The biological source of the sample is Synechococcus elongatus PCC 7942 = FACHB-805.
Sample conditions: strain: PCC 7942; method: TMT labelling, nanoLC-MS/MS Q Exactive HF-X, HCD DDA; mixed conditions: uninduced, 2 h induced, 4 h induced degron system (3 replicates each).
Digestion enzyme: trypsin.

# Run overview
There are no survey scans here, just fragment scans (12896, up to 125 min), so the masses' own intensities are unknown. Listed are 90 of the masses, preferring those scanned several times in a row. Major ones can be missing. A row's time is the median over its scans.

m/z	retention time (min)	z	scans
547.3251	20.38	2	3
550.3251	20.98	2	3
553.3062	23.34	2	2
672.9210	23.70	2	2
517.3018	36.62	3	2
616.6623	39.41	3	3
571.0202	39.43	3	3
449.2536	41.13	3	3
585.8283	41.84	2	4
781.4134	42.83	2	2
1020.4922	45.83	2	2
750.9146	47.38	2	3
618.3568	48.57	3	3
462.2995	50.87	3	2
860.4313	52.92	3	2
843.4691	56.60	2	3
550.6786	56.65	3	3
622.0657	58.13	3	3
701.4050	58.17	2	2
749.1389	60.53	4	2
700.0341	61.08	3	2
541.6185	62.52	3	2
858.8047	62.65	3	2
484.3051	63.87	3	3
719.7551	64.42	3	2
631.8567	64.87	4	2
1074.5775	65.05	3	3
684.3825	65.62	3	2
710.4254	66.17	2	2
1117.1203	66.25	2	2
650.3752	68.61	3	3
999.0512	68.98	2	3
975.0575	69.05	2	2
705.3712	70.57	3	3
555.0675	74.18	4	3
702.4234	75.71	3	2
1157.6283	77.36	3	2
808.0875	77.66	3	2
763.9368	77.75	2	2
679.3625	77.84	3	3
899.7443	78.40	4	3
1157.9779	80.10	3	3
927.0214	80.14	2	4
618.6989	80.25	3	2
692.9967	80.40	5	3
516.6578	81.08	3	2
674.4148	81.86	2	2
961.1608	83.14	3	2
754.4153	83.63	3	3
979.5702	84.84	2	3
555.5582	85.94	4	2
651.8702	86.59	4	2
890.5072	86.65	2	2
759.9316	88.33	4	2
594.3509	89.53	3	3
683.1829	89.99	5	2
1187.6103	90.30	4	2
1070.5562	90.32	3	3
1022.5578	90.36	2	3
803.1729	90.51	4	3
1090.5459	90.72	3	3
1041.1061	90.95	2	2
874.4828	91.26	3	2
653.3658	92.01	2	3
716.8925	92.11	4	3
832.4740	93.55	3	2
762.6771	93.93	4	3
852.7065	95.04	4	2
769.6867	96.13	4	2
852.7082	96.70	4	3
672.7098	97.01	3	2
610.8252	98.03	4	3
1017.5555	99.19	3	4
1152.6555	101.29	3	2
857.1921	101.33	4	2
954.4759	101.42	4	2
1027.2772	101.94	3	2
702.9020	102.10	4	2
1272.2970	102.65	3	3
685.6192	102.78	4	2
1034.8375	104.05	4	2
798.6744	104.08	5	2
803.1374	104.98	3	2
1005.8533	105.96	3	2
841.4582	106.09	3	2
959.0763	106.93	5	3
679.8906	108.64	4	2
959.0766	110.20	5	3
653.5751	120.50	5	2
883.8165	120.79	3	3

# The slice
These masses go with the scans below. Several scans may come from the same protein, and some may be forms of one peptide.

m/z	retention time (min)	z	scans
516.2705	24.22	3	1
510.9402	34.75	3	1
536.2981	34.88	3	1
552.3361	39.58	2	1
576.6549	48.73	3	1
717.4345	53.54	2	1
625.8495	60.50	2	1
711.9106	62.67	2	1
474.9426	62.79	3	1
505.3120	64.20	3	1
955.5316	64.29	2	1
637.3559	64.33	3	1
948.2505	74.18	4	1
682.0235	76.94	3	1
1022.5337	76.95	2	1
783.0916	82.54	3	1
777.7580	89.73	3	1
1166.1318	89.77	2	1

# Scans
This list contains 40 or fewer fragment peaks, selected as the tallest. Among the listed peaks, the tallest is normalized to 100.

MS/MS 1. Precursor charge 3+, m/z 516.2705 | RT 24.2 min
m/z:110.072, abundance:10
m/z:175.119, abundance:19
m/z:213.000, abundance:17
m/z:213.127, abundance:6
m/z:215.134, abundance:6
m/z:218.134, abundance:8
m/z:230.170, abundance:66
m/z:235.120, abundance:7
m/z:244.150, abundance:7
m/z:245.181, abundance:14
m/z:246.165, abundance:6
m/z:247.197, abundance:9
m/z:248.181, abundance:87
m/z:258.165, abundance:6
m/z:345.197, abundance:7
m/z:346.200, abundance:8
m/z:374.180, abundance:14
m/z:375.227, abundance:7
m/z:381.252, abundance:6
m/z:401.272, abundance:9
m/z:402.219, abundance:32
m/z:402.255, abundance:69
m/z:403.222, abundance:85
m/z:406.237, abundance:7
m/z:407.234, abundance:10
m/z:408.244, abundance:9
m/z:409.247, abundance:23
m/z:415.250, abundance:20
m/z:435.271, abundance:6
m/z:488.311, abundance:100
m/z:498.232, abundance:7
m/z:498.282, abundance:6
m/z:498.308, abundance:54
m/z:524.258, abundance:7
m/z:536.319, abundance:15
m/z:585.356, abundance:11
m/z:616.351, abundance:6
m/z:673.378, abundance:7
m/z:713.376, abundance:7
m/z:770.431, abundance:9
What each peak is:
175.119,y1
435.271,y3
536.319,y4
673.378,y5
770.431,y6
415.250,b3
498.282,b4-H2O
713.376,b6-CH4SO
110.072,imm H
230.170,tag ion
Call: (+229.16)-GAGTM(+15.99)NPHTFLR
Match confidence: 90%
Runners-up: none found

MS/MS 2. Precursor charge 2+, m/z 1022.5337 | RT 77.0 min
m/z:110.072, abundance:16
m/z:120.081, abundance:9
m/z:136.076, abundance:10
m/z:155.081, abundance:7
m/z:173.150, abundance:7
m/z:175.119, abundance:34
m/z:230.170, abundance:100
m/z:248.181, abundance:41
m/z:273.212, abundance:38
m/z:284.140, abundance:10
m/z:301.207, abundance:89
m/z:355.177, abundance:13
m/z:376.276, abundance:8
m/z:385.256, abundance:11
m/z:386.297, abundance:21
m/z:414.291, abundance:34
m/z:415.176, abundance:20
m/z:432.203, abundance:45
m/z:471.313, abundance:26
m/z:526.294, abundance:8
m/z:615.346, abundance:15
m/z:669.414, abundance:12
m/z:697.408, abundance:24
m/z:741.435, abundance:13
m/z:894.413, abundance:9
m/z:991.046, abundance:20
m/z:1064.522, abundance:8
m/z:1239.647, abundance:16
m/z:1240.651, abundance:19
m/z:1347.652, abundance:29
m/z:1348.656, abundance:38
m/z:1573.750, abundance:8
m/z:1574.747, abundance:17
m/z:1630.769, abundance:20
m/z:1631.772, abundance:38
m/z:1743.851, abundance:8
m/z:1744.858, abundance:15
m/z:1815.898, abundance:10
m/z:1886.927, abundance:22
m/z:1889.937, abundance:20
What each peak is:
175.119,y1
432.203,y3
894.413,y7
1064.522,y9
1347.652,y11
1573.750,y13
1630.769,y14
1743.851,y15
301.207,b1
414.291,b2
471.313,b3
697.408,b5
415.176,y3-NH3
273.212,a1
386.297,a2
669.414,a5
155.081,GP internal
284.140,PW internal
355.177,PWA internal
136.076,imm Y
230.170,tag ion
1348.656,y11 iso1
1631.772,y14 iso1
1744.858,y15 iso1
Call: (+229.16)-AIGPEPWAVAYVEPC(+57.02)R
Match confidence: 99%
Runners-up: none found

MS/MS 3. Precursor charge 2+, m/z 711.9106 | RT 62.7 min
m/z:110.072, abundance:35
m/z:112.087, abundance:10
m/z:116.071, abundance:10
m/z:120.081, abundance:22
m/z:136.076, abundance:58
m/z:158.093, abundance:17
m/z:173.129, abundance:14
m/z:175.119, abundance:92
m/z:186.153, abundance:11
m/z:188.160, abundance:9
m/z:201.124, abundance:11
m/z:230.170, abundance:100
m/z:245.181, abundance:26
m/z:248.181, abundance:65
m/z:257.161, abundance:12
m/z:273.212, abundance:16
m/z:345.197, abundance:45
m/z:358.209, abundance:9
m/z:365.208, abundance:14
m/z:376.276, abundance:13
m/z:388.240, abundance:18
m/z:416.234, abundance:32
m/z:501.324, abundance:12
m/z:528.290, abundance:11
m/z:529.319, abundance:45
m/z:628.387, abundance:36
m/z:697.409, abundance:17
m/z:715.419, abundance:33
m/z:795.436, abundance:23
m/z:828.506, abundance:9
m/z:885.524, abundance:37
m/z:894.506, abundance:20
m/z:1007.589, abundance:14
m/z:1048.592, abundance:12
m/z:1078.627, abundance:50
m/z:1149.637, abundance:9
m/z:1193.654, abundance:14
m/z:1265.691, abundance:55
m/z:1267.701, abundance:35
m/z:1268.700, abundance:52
What each peak is:
175.119,y1
795.436,y7
894.506,y8
1007.589,y9
1078.627,y10
345.197,b1
416.234,b2
529.319,b3
628.387,b4
715.419,b5
828.506,b6
885.524,b7
1048.592,b8
1149.637,b9
158.093,y1-NH3
257.161,y2-NH3
358.209,y3-NH3
697.409,b5-H2O
388.240,a2
501.324,a3
173.129,SL-CO internal
201.124,SL internal
112.087,imm R-NH3
136.076,imm Y
230.170,tag ion
Call: (+229.16)-DALVSLGYTVR
Match confidence: 99%
Runners-up: none found

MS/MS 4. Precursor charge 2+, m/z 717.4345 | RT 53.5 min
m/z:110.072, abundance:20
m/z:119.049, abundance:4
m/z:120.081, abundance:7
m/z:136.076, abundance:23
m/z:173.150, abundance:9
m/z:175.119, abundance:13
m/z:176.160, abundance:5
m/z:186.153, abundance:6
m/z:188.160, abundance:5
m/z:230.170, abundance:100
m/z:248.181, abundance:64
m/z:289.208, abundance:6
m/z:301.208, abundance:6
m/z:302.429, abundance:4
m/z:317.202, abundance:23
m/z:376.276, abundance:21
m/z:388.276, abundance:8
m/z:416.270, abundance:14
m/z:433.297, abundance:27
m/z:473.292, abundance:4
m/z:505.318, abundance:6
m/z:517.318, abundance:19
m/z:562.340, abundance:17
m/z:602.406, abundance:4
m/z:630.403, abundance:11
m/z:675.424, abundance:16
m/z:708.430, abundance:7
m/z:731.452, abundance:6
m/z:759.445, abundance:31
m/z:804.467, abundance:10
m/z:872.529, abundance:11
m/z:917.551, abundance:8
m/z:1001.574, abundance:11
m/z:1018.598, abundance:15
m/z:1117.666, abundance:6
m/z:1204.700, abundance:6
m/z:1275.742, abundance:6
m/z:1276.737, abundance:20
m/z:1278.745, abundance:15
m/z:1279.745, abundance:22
What each peak is:
376.276,y1
433.297,y2
562.340,y3
675.424,y4
804.467,y5
917.551,y6
1018.598,y7
1117.666,y8
317.202,b1
416.270,b2
517.318,b3
630.403,b4
759.445,b5
872.529,b6
1001.574,b7
289.208,a1
388.276,a2
602.406,a4
731.452,a5
708.430,precursor-H2O++
230.170,tag ion
Call: (+229.16)-SVTLEIEGK(+229.16)
Match confidence: 99%
Runners-up: none found

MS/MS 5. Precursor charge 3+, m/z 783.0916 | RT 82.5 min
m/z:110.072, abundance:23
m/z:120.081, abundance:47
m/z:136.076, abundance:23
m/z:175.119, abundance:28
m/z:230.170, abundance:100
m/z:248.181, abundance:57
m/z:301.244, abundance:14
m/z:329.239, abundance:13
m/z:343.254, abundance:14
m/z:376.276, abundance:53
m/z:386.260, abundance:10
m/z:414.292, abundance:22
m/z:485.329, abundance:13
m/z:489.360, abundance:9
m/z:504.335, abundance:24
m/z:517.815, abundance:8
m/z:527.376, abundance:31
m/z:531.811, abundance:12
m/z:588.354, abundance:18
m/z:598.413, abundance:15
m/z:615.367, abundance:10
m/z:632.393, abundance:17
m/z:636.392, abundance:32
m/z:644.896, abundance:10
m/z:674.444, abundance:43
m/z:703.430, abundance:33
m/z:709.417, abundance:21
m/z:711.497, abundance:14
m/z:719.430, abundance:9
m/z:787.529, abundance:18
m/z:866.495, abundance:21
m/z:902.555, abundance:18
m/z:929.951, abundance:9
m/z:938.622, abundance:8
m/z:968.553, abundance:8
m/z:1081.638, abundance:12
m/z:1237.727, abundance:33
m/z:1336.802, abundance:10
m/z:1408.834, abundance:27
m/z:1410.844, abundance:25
What each peak is:
376.276,y1
504.335,y2
632.393,y3
703.430,y4
866.495,y5
343.254,b1
414.292,b2
527.376,b3
674.444,b4
787.529,b5
902.555,b6
615.367,y3-NH3
120.081,imm F
136.076,imm Y
230.170,tag ion
Call: (+229.16)-LAIFIDGNNM(+15.99)FYAQQK(+229.16)
Match confidence: 99%
Runners-up: none found
Another precursor seems to contribute: (+229.16)-VGVLLLNLGGPER, charge 2, m/z 783.48; its peaks: y1 175.119, b2 386.260, b3 485.329, b4 598.413, b5 711.497, b7 938.622, y9 968.553, y10 1081.638, y12 1237.727

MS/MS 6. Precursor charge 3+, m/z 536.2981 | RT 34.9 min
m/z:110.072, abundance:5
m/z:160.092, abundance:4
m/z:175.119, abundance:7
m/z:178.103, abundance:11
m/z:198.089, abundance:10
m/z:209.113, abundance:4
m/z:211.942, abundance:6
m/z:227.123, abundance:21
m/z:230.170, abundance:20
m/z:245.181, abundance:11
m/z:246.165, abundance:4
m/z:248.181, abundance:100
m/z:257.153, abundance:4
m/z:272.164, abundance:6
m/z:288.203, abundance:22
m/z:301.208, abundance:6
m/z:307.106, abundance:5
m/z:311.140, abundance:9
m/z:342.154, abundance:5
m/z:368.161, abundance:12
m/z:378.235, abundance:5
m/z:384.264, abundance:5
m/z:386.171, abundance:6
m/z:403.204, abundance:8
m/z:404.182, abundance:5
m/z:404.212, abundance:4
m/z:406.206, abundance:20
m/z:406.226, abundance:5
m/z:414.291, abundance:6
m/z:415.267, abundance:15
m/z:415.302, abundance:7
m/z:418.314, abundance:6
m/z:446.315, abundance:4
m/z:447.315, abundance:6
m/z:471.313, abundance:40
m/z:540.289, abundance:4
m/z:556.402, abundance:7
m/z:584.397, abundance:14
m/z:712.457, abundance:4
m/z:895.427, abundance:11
What each peak is:
175.119,y1
288.203,y2
540.289,y4
895.427,y7
301.208,b1
414.291,b2
471.313,b3
584.397,b4
712.457,b5
556.402,a4
110.072,imm H
230.170,tag ion
Call: (+229.16)-ALGIQPEEHDIR
Match confidence: 99%
Runners-up: none found

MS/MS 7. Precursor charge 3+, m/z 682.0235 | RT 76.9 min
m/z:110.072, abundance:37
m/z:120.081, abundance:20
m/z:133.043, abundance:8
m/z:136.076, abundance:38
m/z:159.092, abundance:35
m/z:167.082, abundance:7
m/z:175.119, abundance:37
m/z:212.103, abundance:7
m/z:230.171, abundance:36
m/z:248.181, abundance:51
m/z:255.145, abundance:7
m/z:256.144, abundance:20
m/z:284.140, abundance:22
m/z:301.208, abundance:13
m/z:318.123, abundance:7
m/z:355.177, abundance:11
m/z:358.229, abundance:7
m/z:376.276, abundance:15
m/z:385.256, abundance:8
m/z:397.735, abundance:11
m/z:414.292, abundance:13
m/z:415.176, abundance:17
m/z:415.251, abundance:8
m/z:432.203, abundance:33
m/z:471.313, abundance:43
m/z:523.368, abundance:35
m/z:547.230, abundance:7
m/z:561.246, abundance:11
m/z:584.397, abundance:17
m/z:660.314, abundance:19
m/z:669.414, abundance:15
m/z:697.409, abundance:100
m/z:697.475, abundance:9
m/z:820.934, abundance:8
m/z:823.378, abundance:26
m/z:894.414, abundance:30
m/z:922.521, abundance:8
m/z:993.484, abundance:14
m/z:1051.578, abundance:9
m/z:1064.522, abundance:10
The same neutral mass as scan 2, in a different charge state and at about the same time. Recurring here: scan 2's b1, b2, b3, b5, y1, y3, y7 and y9.
What each peak is:
175.119,y1
432.203,y3
561.246,y4
660.314,y5
823.378,y6
894.414,y7
993.484,y8
1064.522,y9
301.208,b1
414.292,b2
471.313,b3
697.409,b5
1051.578,b8
318.123,y2-NH3
415.176,y3-NH3
669.414,a5
256.144,PW-CO internal
284.140,PW internal
355.177,PWA internal
133.043,imm C(cam)
136.076,imm Y
159.092,imm W
230.171,tag ion
Call: (+229.16)-AIGPEPWAVAYVEPC(+57.02)R
Match confidence: 99%
Runners-up: none found

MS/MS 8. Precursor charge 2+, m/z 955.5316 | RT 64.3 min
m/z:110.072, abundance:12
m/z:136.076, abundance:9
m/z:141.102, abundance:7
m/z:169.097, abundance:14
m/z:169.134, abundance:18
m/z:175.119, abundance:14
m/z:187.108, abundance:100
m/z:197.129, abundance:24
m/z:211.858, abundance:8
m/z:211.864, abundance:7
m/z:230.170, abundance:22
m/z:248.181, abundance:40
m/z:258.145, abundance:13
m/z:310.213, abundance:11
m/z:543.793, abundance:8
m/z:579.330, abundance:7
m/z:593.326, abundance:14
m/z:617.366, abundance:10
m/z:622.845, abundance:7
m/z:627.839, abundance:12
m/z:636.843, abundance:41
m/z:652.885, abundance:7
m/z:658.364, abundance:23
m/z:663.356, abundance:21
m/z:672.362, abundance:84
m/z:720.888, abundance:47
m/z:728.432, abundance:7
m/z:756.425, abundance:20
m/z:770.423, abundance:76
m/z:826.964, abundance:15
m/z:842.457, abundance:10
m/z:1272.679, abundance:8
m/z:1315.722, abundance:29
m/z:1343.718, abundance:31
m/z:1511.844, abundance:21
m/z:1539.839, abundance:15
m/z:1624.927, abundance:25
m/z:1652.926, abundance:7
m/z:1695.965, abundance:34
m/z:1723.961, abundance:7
What each peak is:
187.108,y2
258.145,y3
842.457,b5
593.326,b8++
1272.679,b9
636.843,b9++
1343.718,b10
672.362,b10++
720.888,b11++
1539.839,b12
770.423,b12++
1652.926,b13
826.964,b13++
1723.961,b14
169.097,y2-H2O
627.839,b9-H2O++
663.356,b10-H2O++
1315.722,a10
1511.844,a12
1624.927,a13
1695.965,a14
169.134,PV-CO internal
197.129,PV internal
310.213,PVI internal
230.170,tag ion
Call: (+229.16)-TERPEPFVSAPVIAPA
Match confidence: 99%
Runners-up: none found

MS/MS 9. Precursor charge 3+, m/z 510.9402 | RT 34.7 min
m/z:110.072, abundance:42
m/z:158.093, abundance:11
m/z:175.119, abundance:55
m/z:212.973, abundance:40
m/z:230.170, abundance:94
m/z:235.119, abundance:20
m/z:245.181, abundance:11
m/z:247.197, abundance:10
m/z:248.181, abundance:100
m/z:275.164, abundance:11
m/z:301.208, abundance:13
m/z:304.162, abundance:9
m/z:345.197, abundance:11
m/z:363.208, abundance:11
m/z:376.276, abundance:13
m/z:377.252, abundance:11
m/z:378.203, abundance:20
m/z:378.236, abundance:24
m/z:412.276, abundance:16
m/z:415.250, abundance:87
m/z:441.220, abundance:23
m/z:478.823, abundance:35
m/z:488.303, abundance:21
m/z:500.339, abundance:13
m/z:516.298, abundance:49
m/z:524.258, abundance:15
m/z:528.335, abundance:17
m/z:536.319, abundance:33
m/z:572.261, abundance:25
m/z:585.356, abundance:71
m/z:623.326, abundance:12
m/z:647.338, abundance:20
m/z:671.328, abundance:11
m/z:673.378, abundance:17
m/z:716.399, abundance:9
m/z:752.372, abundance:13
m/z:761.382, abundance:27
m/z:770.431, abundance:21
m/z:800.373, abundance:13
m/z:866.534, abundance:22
Compared with scan 1, this peptide measures about 15.99 Da lighter. Recurring here: scan 1's b3, y1, y4, y5 and y6.
What each peak is:
175.119,y1
536.319,y4
673.378,y5
770.431,y6
415.250,b3
516.298,b4
647.338,b5
761.382,b6
158.093,y1-NH3
488.303,a4
110.072,imm H
230.170,tag ion
Call: (+229.16)-GAGTMNPHTFLR
Match confidence: 98%
Runners-up: none found

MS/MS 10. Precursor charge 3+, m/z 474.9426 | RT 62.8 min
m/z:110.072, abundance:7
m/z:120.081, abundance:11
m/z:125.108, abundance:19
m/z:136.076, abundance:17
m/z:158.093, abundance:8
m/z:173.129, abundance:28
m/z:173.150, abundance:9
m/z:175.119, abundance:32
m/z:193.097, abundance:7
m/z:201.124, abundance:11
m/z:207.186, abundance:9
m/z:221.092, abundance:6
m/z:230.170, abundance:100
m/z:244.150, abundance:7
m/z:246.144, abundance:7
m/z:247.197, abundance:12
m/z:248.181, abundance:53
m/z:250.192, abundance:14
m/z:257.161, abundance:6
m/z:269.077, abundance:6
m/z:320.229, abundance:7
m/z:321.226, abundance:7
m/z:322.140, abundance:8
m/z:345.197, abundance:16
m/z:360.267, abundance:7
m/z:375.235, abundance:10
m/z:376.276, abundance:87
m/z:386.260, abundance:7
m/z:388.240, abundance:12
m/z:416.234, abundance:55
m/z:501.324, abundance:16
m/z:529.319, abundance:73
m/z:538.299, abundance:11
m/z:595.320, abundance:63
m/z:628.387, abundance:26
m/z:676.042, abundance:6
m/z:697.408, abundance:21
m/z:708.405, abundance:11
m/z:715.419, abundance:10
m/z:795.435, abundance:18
Same neutral mass as scan 3, in a different charge state and at about the same time. Recurring here: scan 3's b1, b2, b3, b4, b5, y1 and y7.
What each peak is:
175.119,y1
375.235,y3
538.299,y4
595.320,y5
708.405,y6
795.435,y7
345.197,b1
416.234,b2
529.319,b3
628.387,b4
715.419,b5
158.093,y1-NH3
257.161,y2-NH3
697.408,b5-H2O
388.240,a2
501.324,a3
173.129,SL-CO internal
193.097,GY-CO internal
201.124,SL internal
221.092,GY internal
322.140,GYT internal
136.076,imm Y
230.170,tag ion
Call: (+229.16)-DALVSLGYTVR
Match confidence: 99%
Runners-up: none found

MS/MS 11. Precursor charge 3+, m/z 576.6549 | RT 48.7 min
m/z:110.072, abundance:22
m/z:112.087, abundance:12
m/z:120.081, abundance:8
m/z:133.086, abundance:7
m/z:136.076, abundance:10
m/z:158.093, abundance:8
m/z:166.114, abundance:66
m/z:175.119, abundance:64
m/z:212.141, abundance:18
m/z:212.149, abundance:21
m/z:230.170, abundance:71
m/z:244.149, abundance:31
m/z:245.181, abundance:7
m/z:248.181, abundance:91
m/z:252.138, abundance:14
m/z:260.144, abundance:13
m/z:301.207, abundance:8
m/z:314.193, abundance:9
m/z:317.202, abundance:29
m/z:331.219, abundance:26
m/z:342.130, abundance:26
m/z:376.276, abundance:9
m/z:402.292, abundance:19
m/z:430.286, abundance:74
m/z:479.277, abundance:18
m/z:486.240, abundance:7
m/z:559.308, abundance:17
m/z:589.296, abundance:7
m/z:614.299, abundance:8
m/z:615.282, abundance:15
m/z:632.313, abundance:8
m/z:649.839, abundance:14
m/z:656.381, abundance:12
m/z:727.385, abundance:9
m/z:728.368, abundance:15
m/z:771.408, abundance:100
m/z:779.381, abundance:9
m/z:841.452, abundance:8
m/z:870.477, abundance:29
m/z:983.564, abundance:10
What each peak is:
175.119,y1
331.219,y2
166.114,y2++
252.138,y4++
632.313,y5
479.277,y8++
649.839,y11++
317.202,b1
430.286,b2
656.381,b4
771.408,b5
870.477,b6
983.564,b7
158.093,y1-NH3
314.193,y2-NH3
486.240,y4-NH3
614.299,y5-H2O
615.282,y5-NH3
727.385,y6-H2O
728.368,y6-NH3
841.452,y7-NH3
402.292,a2
342.130,PED internal
112.087,imm R-NH3
230.170,tag ion
Call: (+229.16)-SIPEDVLIEGDRR
Match confidence: 99%
Runners-up: none found

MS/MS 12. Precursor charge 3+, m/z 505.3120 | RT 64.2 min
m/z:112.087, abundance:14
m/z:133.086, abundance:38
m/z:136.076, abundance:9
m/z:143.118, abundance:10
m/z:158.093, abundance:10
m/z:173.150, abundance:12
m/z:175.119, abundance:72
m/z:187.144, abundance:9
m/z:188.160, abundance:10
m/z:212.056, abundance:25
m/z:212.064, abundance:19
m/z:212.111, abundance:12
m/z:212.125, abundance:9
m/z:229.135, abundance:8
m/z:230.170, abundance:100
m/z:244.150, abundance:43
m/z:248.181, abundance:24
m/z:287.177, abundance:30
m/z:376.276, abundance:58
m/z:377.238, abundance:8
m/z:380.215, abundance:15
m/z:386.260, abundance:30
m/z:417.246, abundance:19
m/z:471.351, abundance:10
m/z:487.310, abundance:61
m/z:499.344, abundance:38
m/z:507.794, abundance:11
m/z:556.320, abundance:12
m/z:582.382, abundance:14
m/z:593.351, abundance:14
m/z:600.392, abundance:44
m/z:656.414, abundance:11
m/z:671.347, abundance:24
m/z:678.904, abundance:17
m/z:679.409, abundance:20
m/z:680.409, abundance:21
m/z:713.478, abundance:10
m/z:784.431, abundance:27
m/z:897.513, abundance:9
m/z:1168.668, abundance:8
What each peak is:
175.119,y1
417.246,y3
287.177,y4++
593.351,y10++
386.260,b2
499.344,b3
600.392,b4
713.478,b5
158.093,y1-NH3
556.320,y4-NH3
671.347,y5-NH3
784.431,y6-NH3
897.513,y7-NH3
1168.668,y10-NH3
582.382,b4-H2O
471.351,a3
112.087,imm R-NH3
230.170,tag ion
Call: (+229.16)-VGLTILDRLER
Match confidence: 99%
Runners-up: none found

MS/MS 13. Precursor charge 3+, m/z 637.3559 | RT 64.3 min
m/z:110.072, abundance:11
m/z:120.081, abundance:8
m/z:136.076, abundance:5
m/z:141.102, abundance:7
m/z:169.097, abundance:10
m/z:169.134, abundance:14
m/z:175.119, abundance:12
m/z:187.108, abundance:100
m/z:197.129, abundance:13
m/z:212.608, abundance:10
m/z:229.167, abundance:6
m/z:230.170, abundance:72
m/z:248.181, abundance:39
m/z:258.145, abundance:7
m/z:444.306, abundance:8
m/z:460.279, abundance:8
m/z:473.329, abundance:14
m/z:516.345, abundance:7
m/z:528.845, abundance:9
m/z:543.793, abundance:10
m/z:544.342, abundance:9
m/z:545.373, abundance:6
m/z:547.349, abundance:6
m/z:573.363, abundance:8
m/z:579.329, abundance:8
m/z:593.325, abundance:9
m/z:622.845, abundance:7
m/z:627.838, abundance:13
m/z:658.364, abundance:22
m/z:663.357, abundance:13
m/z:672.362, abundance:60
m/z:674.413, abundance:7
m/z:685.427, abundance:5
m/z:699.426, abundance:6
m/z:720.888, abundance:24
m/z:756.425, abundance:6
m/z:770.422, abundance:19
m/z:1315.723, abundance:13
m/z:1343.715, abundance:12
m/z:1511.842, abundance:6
Same neutral mass as scan 8, in a different charge state and at about the same time. The peaks in common include that scan's b8++, b10, b10++, b11++, b12++, y2 and y3.
What each peak is:
187.108,y2
258.145,y3
543.793,b7++
593.325,b8++
1343.715,b10
672.362,b10++
720.888,b11++
770.422,b12++
169.097,y2-H2O
627.838,b9-H2O++
663.357,b10-H2O++
1315.723,a10
169.134,PV-CO internal
197.129,PV internal
120.081,imm F
230.170,tag ion
Call: (+229.16)-TERPEPFVSAPVIAPA
Match confidence: 90%
Runners-up: none found

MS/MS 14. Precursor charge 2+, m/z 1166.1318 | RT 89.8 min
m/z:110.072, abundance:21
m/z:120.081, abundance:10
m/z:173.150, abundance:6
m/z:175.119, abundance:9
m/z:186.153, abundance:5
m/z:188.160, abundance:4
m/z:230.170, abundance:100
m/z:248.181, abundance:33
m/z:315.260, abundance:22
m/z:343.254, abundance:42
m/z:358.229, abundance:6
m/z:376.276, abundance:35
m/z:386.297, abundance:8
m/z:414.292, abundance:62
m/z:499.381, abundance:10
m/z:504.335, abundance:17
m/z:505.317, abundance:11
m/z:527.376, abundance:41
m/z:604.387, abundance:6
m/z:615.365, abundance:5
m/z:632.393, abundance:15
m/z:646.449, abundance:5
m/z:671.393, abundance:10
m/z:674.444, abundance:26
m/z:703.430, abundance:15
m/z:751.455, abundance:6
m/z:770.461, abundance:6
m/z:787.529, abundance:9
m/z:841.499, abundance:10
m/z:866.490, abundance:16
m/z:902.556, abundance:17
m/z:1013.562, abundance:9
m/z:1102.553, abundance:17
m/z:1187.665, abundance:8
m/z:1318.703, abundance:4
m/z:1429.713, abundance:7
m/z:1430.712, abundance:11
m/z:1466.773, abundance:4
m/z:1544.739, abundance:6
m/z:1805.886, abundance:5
Compared with scan 5, this peptide measures about 16.00 Da lighter. Recurring here: scan 5's b4, b5, b6, y1, y2, y3, y4 and y5.
What each peak is:
376.276,y1
504.335,y2
632.393,y3
703.430,y4
866.490,y5
1013.562,y6
1429.713,y10
1544.739,y11
343.254,b1
414.292,b2
527.376,b3
674.444,b4
787.529,b5
902.556,b6
1187.665,b9
1318.703,b10
615.365,y3-NH3
315.260,a1
386.297,a2
499.381,a3
646.449,a4
120.081,imm F
230.170,tag ion
1430.712,y10 iso1
Call: (+229.16)-LAIFIDGNNMFYAQQK(+229.16)
Match confidence: 99%
Runners-up: none found

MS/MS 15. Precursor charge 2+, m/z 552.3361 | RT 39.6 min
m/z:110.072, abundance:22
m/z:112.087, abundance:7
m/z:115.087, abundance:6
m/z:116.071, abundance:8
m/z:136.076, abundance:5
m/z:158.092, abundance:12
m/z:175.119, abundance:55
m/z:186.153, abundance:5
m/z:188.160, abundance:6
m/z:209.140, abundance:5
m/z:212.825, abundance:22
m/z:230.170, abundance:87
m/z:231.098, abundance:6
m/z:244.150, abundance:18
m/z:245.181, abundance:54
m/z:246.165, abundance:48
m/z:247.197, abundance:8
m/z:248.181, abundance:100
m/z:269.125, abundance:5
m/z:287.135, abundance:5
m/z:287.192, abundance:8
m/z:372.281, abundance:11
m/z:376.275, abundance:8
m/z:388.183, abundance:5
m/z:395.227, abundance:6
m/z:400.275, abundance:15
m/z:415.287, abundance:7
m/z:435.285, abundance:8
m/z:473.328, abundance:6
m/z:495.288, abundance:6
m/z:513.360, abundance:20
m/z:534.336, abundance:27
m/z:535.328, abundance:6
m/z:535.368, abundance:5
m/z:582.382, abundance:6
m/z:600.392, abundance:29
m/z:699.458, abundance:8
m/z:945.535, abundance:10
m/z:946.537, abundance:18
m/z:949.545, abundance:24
What each peak is:
175.119,y1
287.192,b1
400.275,b2
513.360,b3
600.392,b4
699.458,b5
158.092,y1-NH3
287.135,y2-NH3
388.183,y3-NH3
582.382,b4-H2O
372.281,a2
112.087,imm R-NH3
230.170,tag ion
Call: (+229.16)-GLISVTER
Match confidence: 99%
Runners-up: none found

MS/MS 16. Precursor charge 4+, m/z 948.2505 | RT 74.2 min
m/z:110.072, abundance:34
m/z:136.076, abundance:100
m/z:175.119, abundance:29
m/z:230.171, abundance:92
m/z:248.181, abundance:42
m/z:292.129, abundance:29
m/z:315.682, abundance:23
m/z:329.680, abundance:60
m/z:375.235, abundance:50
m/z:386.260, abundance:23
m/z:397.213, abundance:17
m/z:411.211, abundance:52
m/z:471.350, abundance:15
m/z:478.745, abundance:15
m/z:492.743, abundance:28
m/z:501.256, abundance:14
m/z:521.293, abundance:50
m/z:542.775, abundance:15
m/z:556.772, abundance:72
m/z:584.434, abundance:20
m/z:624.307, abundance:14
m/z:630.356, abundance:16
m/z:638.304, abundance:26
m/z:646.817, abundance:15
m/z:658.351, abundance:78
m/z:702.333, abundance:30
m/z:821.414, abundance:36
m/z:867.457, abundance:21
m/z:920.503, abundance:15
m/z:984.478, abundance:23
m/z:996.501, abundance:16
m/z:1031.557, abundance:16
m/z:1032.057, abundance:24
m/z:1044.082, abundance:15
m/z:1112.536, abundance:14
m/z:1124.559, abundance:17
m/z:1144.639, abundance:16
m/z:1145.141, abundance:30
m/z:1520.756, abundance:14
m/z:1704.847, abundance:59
What each peak is:
175.119,y1
375.235,y3
867.457,y7
996.501,y8
1124.559,y9
1520.756,y13
1704.847,y15
1031.557,y16++
1144.639,y18++
521.293,b2
658.351,b3
329.680,b3++
821.414,b4
411.211,b4++
984.478,b5
492.743,b5++
1112.536,b6
556.772,b6++
638.304,b7++
702.333,b8++
630.356,a3
292.129,YQ internal
471.350,IK(+229.16) internal
584.434,LIK(+229.16) internal
110.072,imm H
136.076,imm Y
230.171,tag ion
1032.057,y16++ iso1
1145.141,y18++ iso1
Call: (+229.16)-YQHYYQYQVLIK(+229.16)PSPEGIQETYLDSLR
Match confidence: 99%
Runners-up: none found

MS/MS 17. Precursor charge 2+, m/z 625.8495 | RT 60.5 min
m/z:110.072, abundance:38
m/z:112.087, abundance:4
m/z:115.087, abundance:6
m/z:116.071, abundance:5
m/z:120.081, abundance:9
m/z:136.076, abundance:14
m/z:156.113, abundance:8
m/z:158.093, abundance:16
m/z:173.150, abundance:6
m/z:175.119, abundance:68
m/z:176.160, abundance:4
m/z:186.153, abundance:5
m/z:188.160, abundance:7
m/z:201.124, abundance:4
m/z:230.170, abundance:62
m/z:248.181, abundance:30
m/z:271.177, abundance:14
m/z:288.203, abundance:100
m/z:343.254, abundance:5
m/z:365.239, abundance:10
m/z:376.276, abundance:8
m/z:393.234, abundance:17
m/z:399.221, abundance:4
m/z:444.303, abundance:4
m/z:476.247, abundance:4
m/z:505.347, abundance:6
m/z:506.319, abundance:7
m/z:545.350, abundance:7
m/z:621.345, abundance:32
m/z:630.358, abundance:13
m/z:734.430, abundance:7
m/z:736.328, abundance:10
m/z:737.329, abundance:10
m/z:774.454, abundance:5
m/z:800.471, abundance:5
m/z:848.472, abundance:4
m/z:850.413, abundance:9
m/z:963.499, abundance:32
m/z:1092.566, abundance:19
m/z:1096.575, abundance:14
What each peak is:
175.119,y1
288.203,y2
630.358,y5
393.234,b1
506.319,b2
621.345,b3
734.430,b4
848.472,b5
963.499,b6
158.093,y1-NH3
271.177,y2-NH3
365.239,a1
112.087,imm R-NH3
136.076,imm Y
230.170,tag ion
Call: (+229.16)-YIDLNDIR
Match confidence: 99%
Runners-up: none found

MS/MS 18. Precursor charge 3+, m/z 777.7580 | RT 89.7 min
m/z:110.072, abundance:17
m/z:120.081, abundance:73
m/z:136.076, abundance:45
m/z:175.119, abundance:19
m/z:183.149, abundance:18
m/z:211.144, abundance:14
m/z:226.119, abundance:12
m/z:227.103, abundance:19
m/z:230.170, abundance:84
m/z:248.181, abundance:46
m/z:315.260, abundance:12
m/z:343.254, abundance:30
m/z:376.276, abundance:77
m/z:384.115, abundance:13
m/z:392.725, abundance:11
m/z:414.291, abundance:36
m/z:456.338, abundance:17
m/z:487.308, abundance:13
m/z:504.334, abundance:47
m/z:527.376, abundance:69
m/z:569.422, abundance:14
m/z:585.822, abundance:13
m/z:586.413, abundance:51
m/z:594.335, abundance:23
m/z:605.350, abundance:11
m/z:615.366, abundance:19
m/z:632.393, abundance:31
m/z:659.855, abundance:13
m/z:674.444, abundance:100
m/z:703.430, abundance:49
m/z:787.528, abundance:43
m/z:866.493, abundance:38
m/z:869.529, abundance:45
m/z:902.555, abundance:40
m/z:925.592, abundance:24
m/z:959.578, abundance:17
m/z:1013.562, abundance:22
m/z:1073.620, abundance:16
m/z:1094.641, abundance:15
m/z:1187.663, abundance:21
The same neutral mass as scan 14, in a different charge state and at about the same time. Shared peaks include scan 14's b6, b9, y1, y2, y3, y4, y5 and y6.
What each peak is:
376.276,y1
504.334,y2
632.393,y3
703.430,y4
866.493,y5
1013.562,y6
343.254,b1
414.291,b2
527.376,b3
674.444,b4
787.528,b5
902.555,b6
959.578,b7
1073.620,b8
1187.663,b9
487.308,y2-NH3
615.366,y3-NH3
315.260,a1
120.081,imm F
136.076,imm Y
230.170,tag ion
Call: (+229.16)-LAIFIDGNNMFYAQQK(+229.16)
Match confidence: 99%
Runners-up: none found

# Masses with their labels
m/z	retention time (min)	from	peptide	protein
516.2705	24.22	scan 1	(+229.16)-GAGTM(+15.99)NPHTFLR	glyQ
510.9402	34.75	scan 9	(+229.16)-GAGTMNPHTFLR	glyQ
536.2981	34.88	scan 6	(+229.16)-ALGIQPEEHDIR	glyQ
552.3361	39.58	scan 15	(+229.16)-GLISVTER	glyQ
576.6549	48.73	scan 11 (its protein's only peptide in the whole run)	(+229.16)-SIPEDVLIEGDRR	ABM domain-containing protein (Q31QY4) (rests on one peptide)
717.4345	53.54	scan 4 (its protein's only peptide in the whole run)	(+229.16)-SVTLEIEGK(+229.16)	prfB (rests on one peptide)
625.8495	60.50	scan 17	(+229.16)-YIDLNDIR	labA
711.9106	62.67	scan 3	(+229.16)-DALVSLGYTVR	labA
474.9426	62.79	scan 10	(+229.16)-DALVSLGYTVR	labA
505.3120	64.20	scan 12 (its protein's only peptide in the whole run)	(+229.16)-VGLTILDRLER	Methyltransferase type 11 domain-containing protein (Q31LY6) (rests on one peptide)
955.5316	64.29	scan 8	(+229.16)-TERPEPFVSAPVIAPA	labA
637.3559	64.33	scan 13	(+229.16)-TERPEPFVSAPVIAPA	labA
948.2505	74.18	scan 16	(+229.16)-YQHYYQYQVLIK(+229.16)PSPEGIQETYLDSLR	glyQ
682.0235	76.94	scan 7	(+229.16)-AIGPEPWAVAYVEPC(+57.02)R	glyQ
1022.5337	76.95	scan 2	(+229.16)-AIGPEPWAVAYVEPC(+57.02)R	glyQ
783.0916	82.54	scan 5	(+229.16)-LAIFIDGNNM(+15.99)FYAQQK(+229.16)	labA
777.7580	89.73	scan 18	(+229.16)-LAIFIDGNNMFYAQQK(+229.16)	labA
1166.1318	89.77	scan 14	(+229.16)-LAIFIDGNNMFYAQQK(+229.16)	labA

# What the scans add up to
- Scans 1, 2, 6, 7, 9, 15 and 16: 5 peptides of Glycine--tRNA ligase alpha subunit (glyQ, Q31KD2). These scans cover residues 30-57, 71-109 and 250-257 of its 292 residues.
- Scans 3, 5, 8, 10, 13, 14, 17 and 18: 4 peptides of Low amplitude and bright protein LabA (labA, Q31LZ8). These scans cover residues 8-23, 65-75, 158-165 and 171-186 of its 186 residues.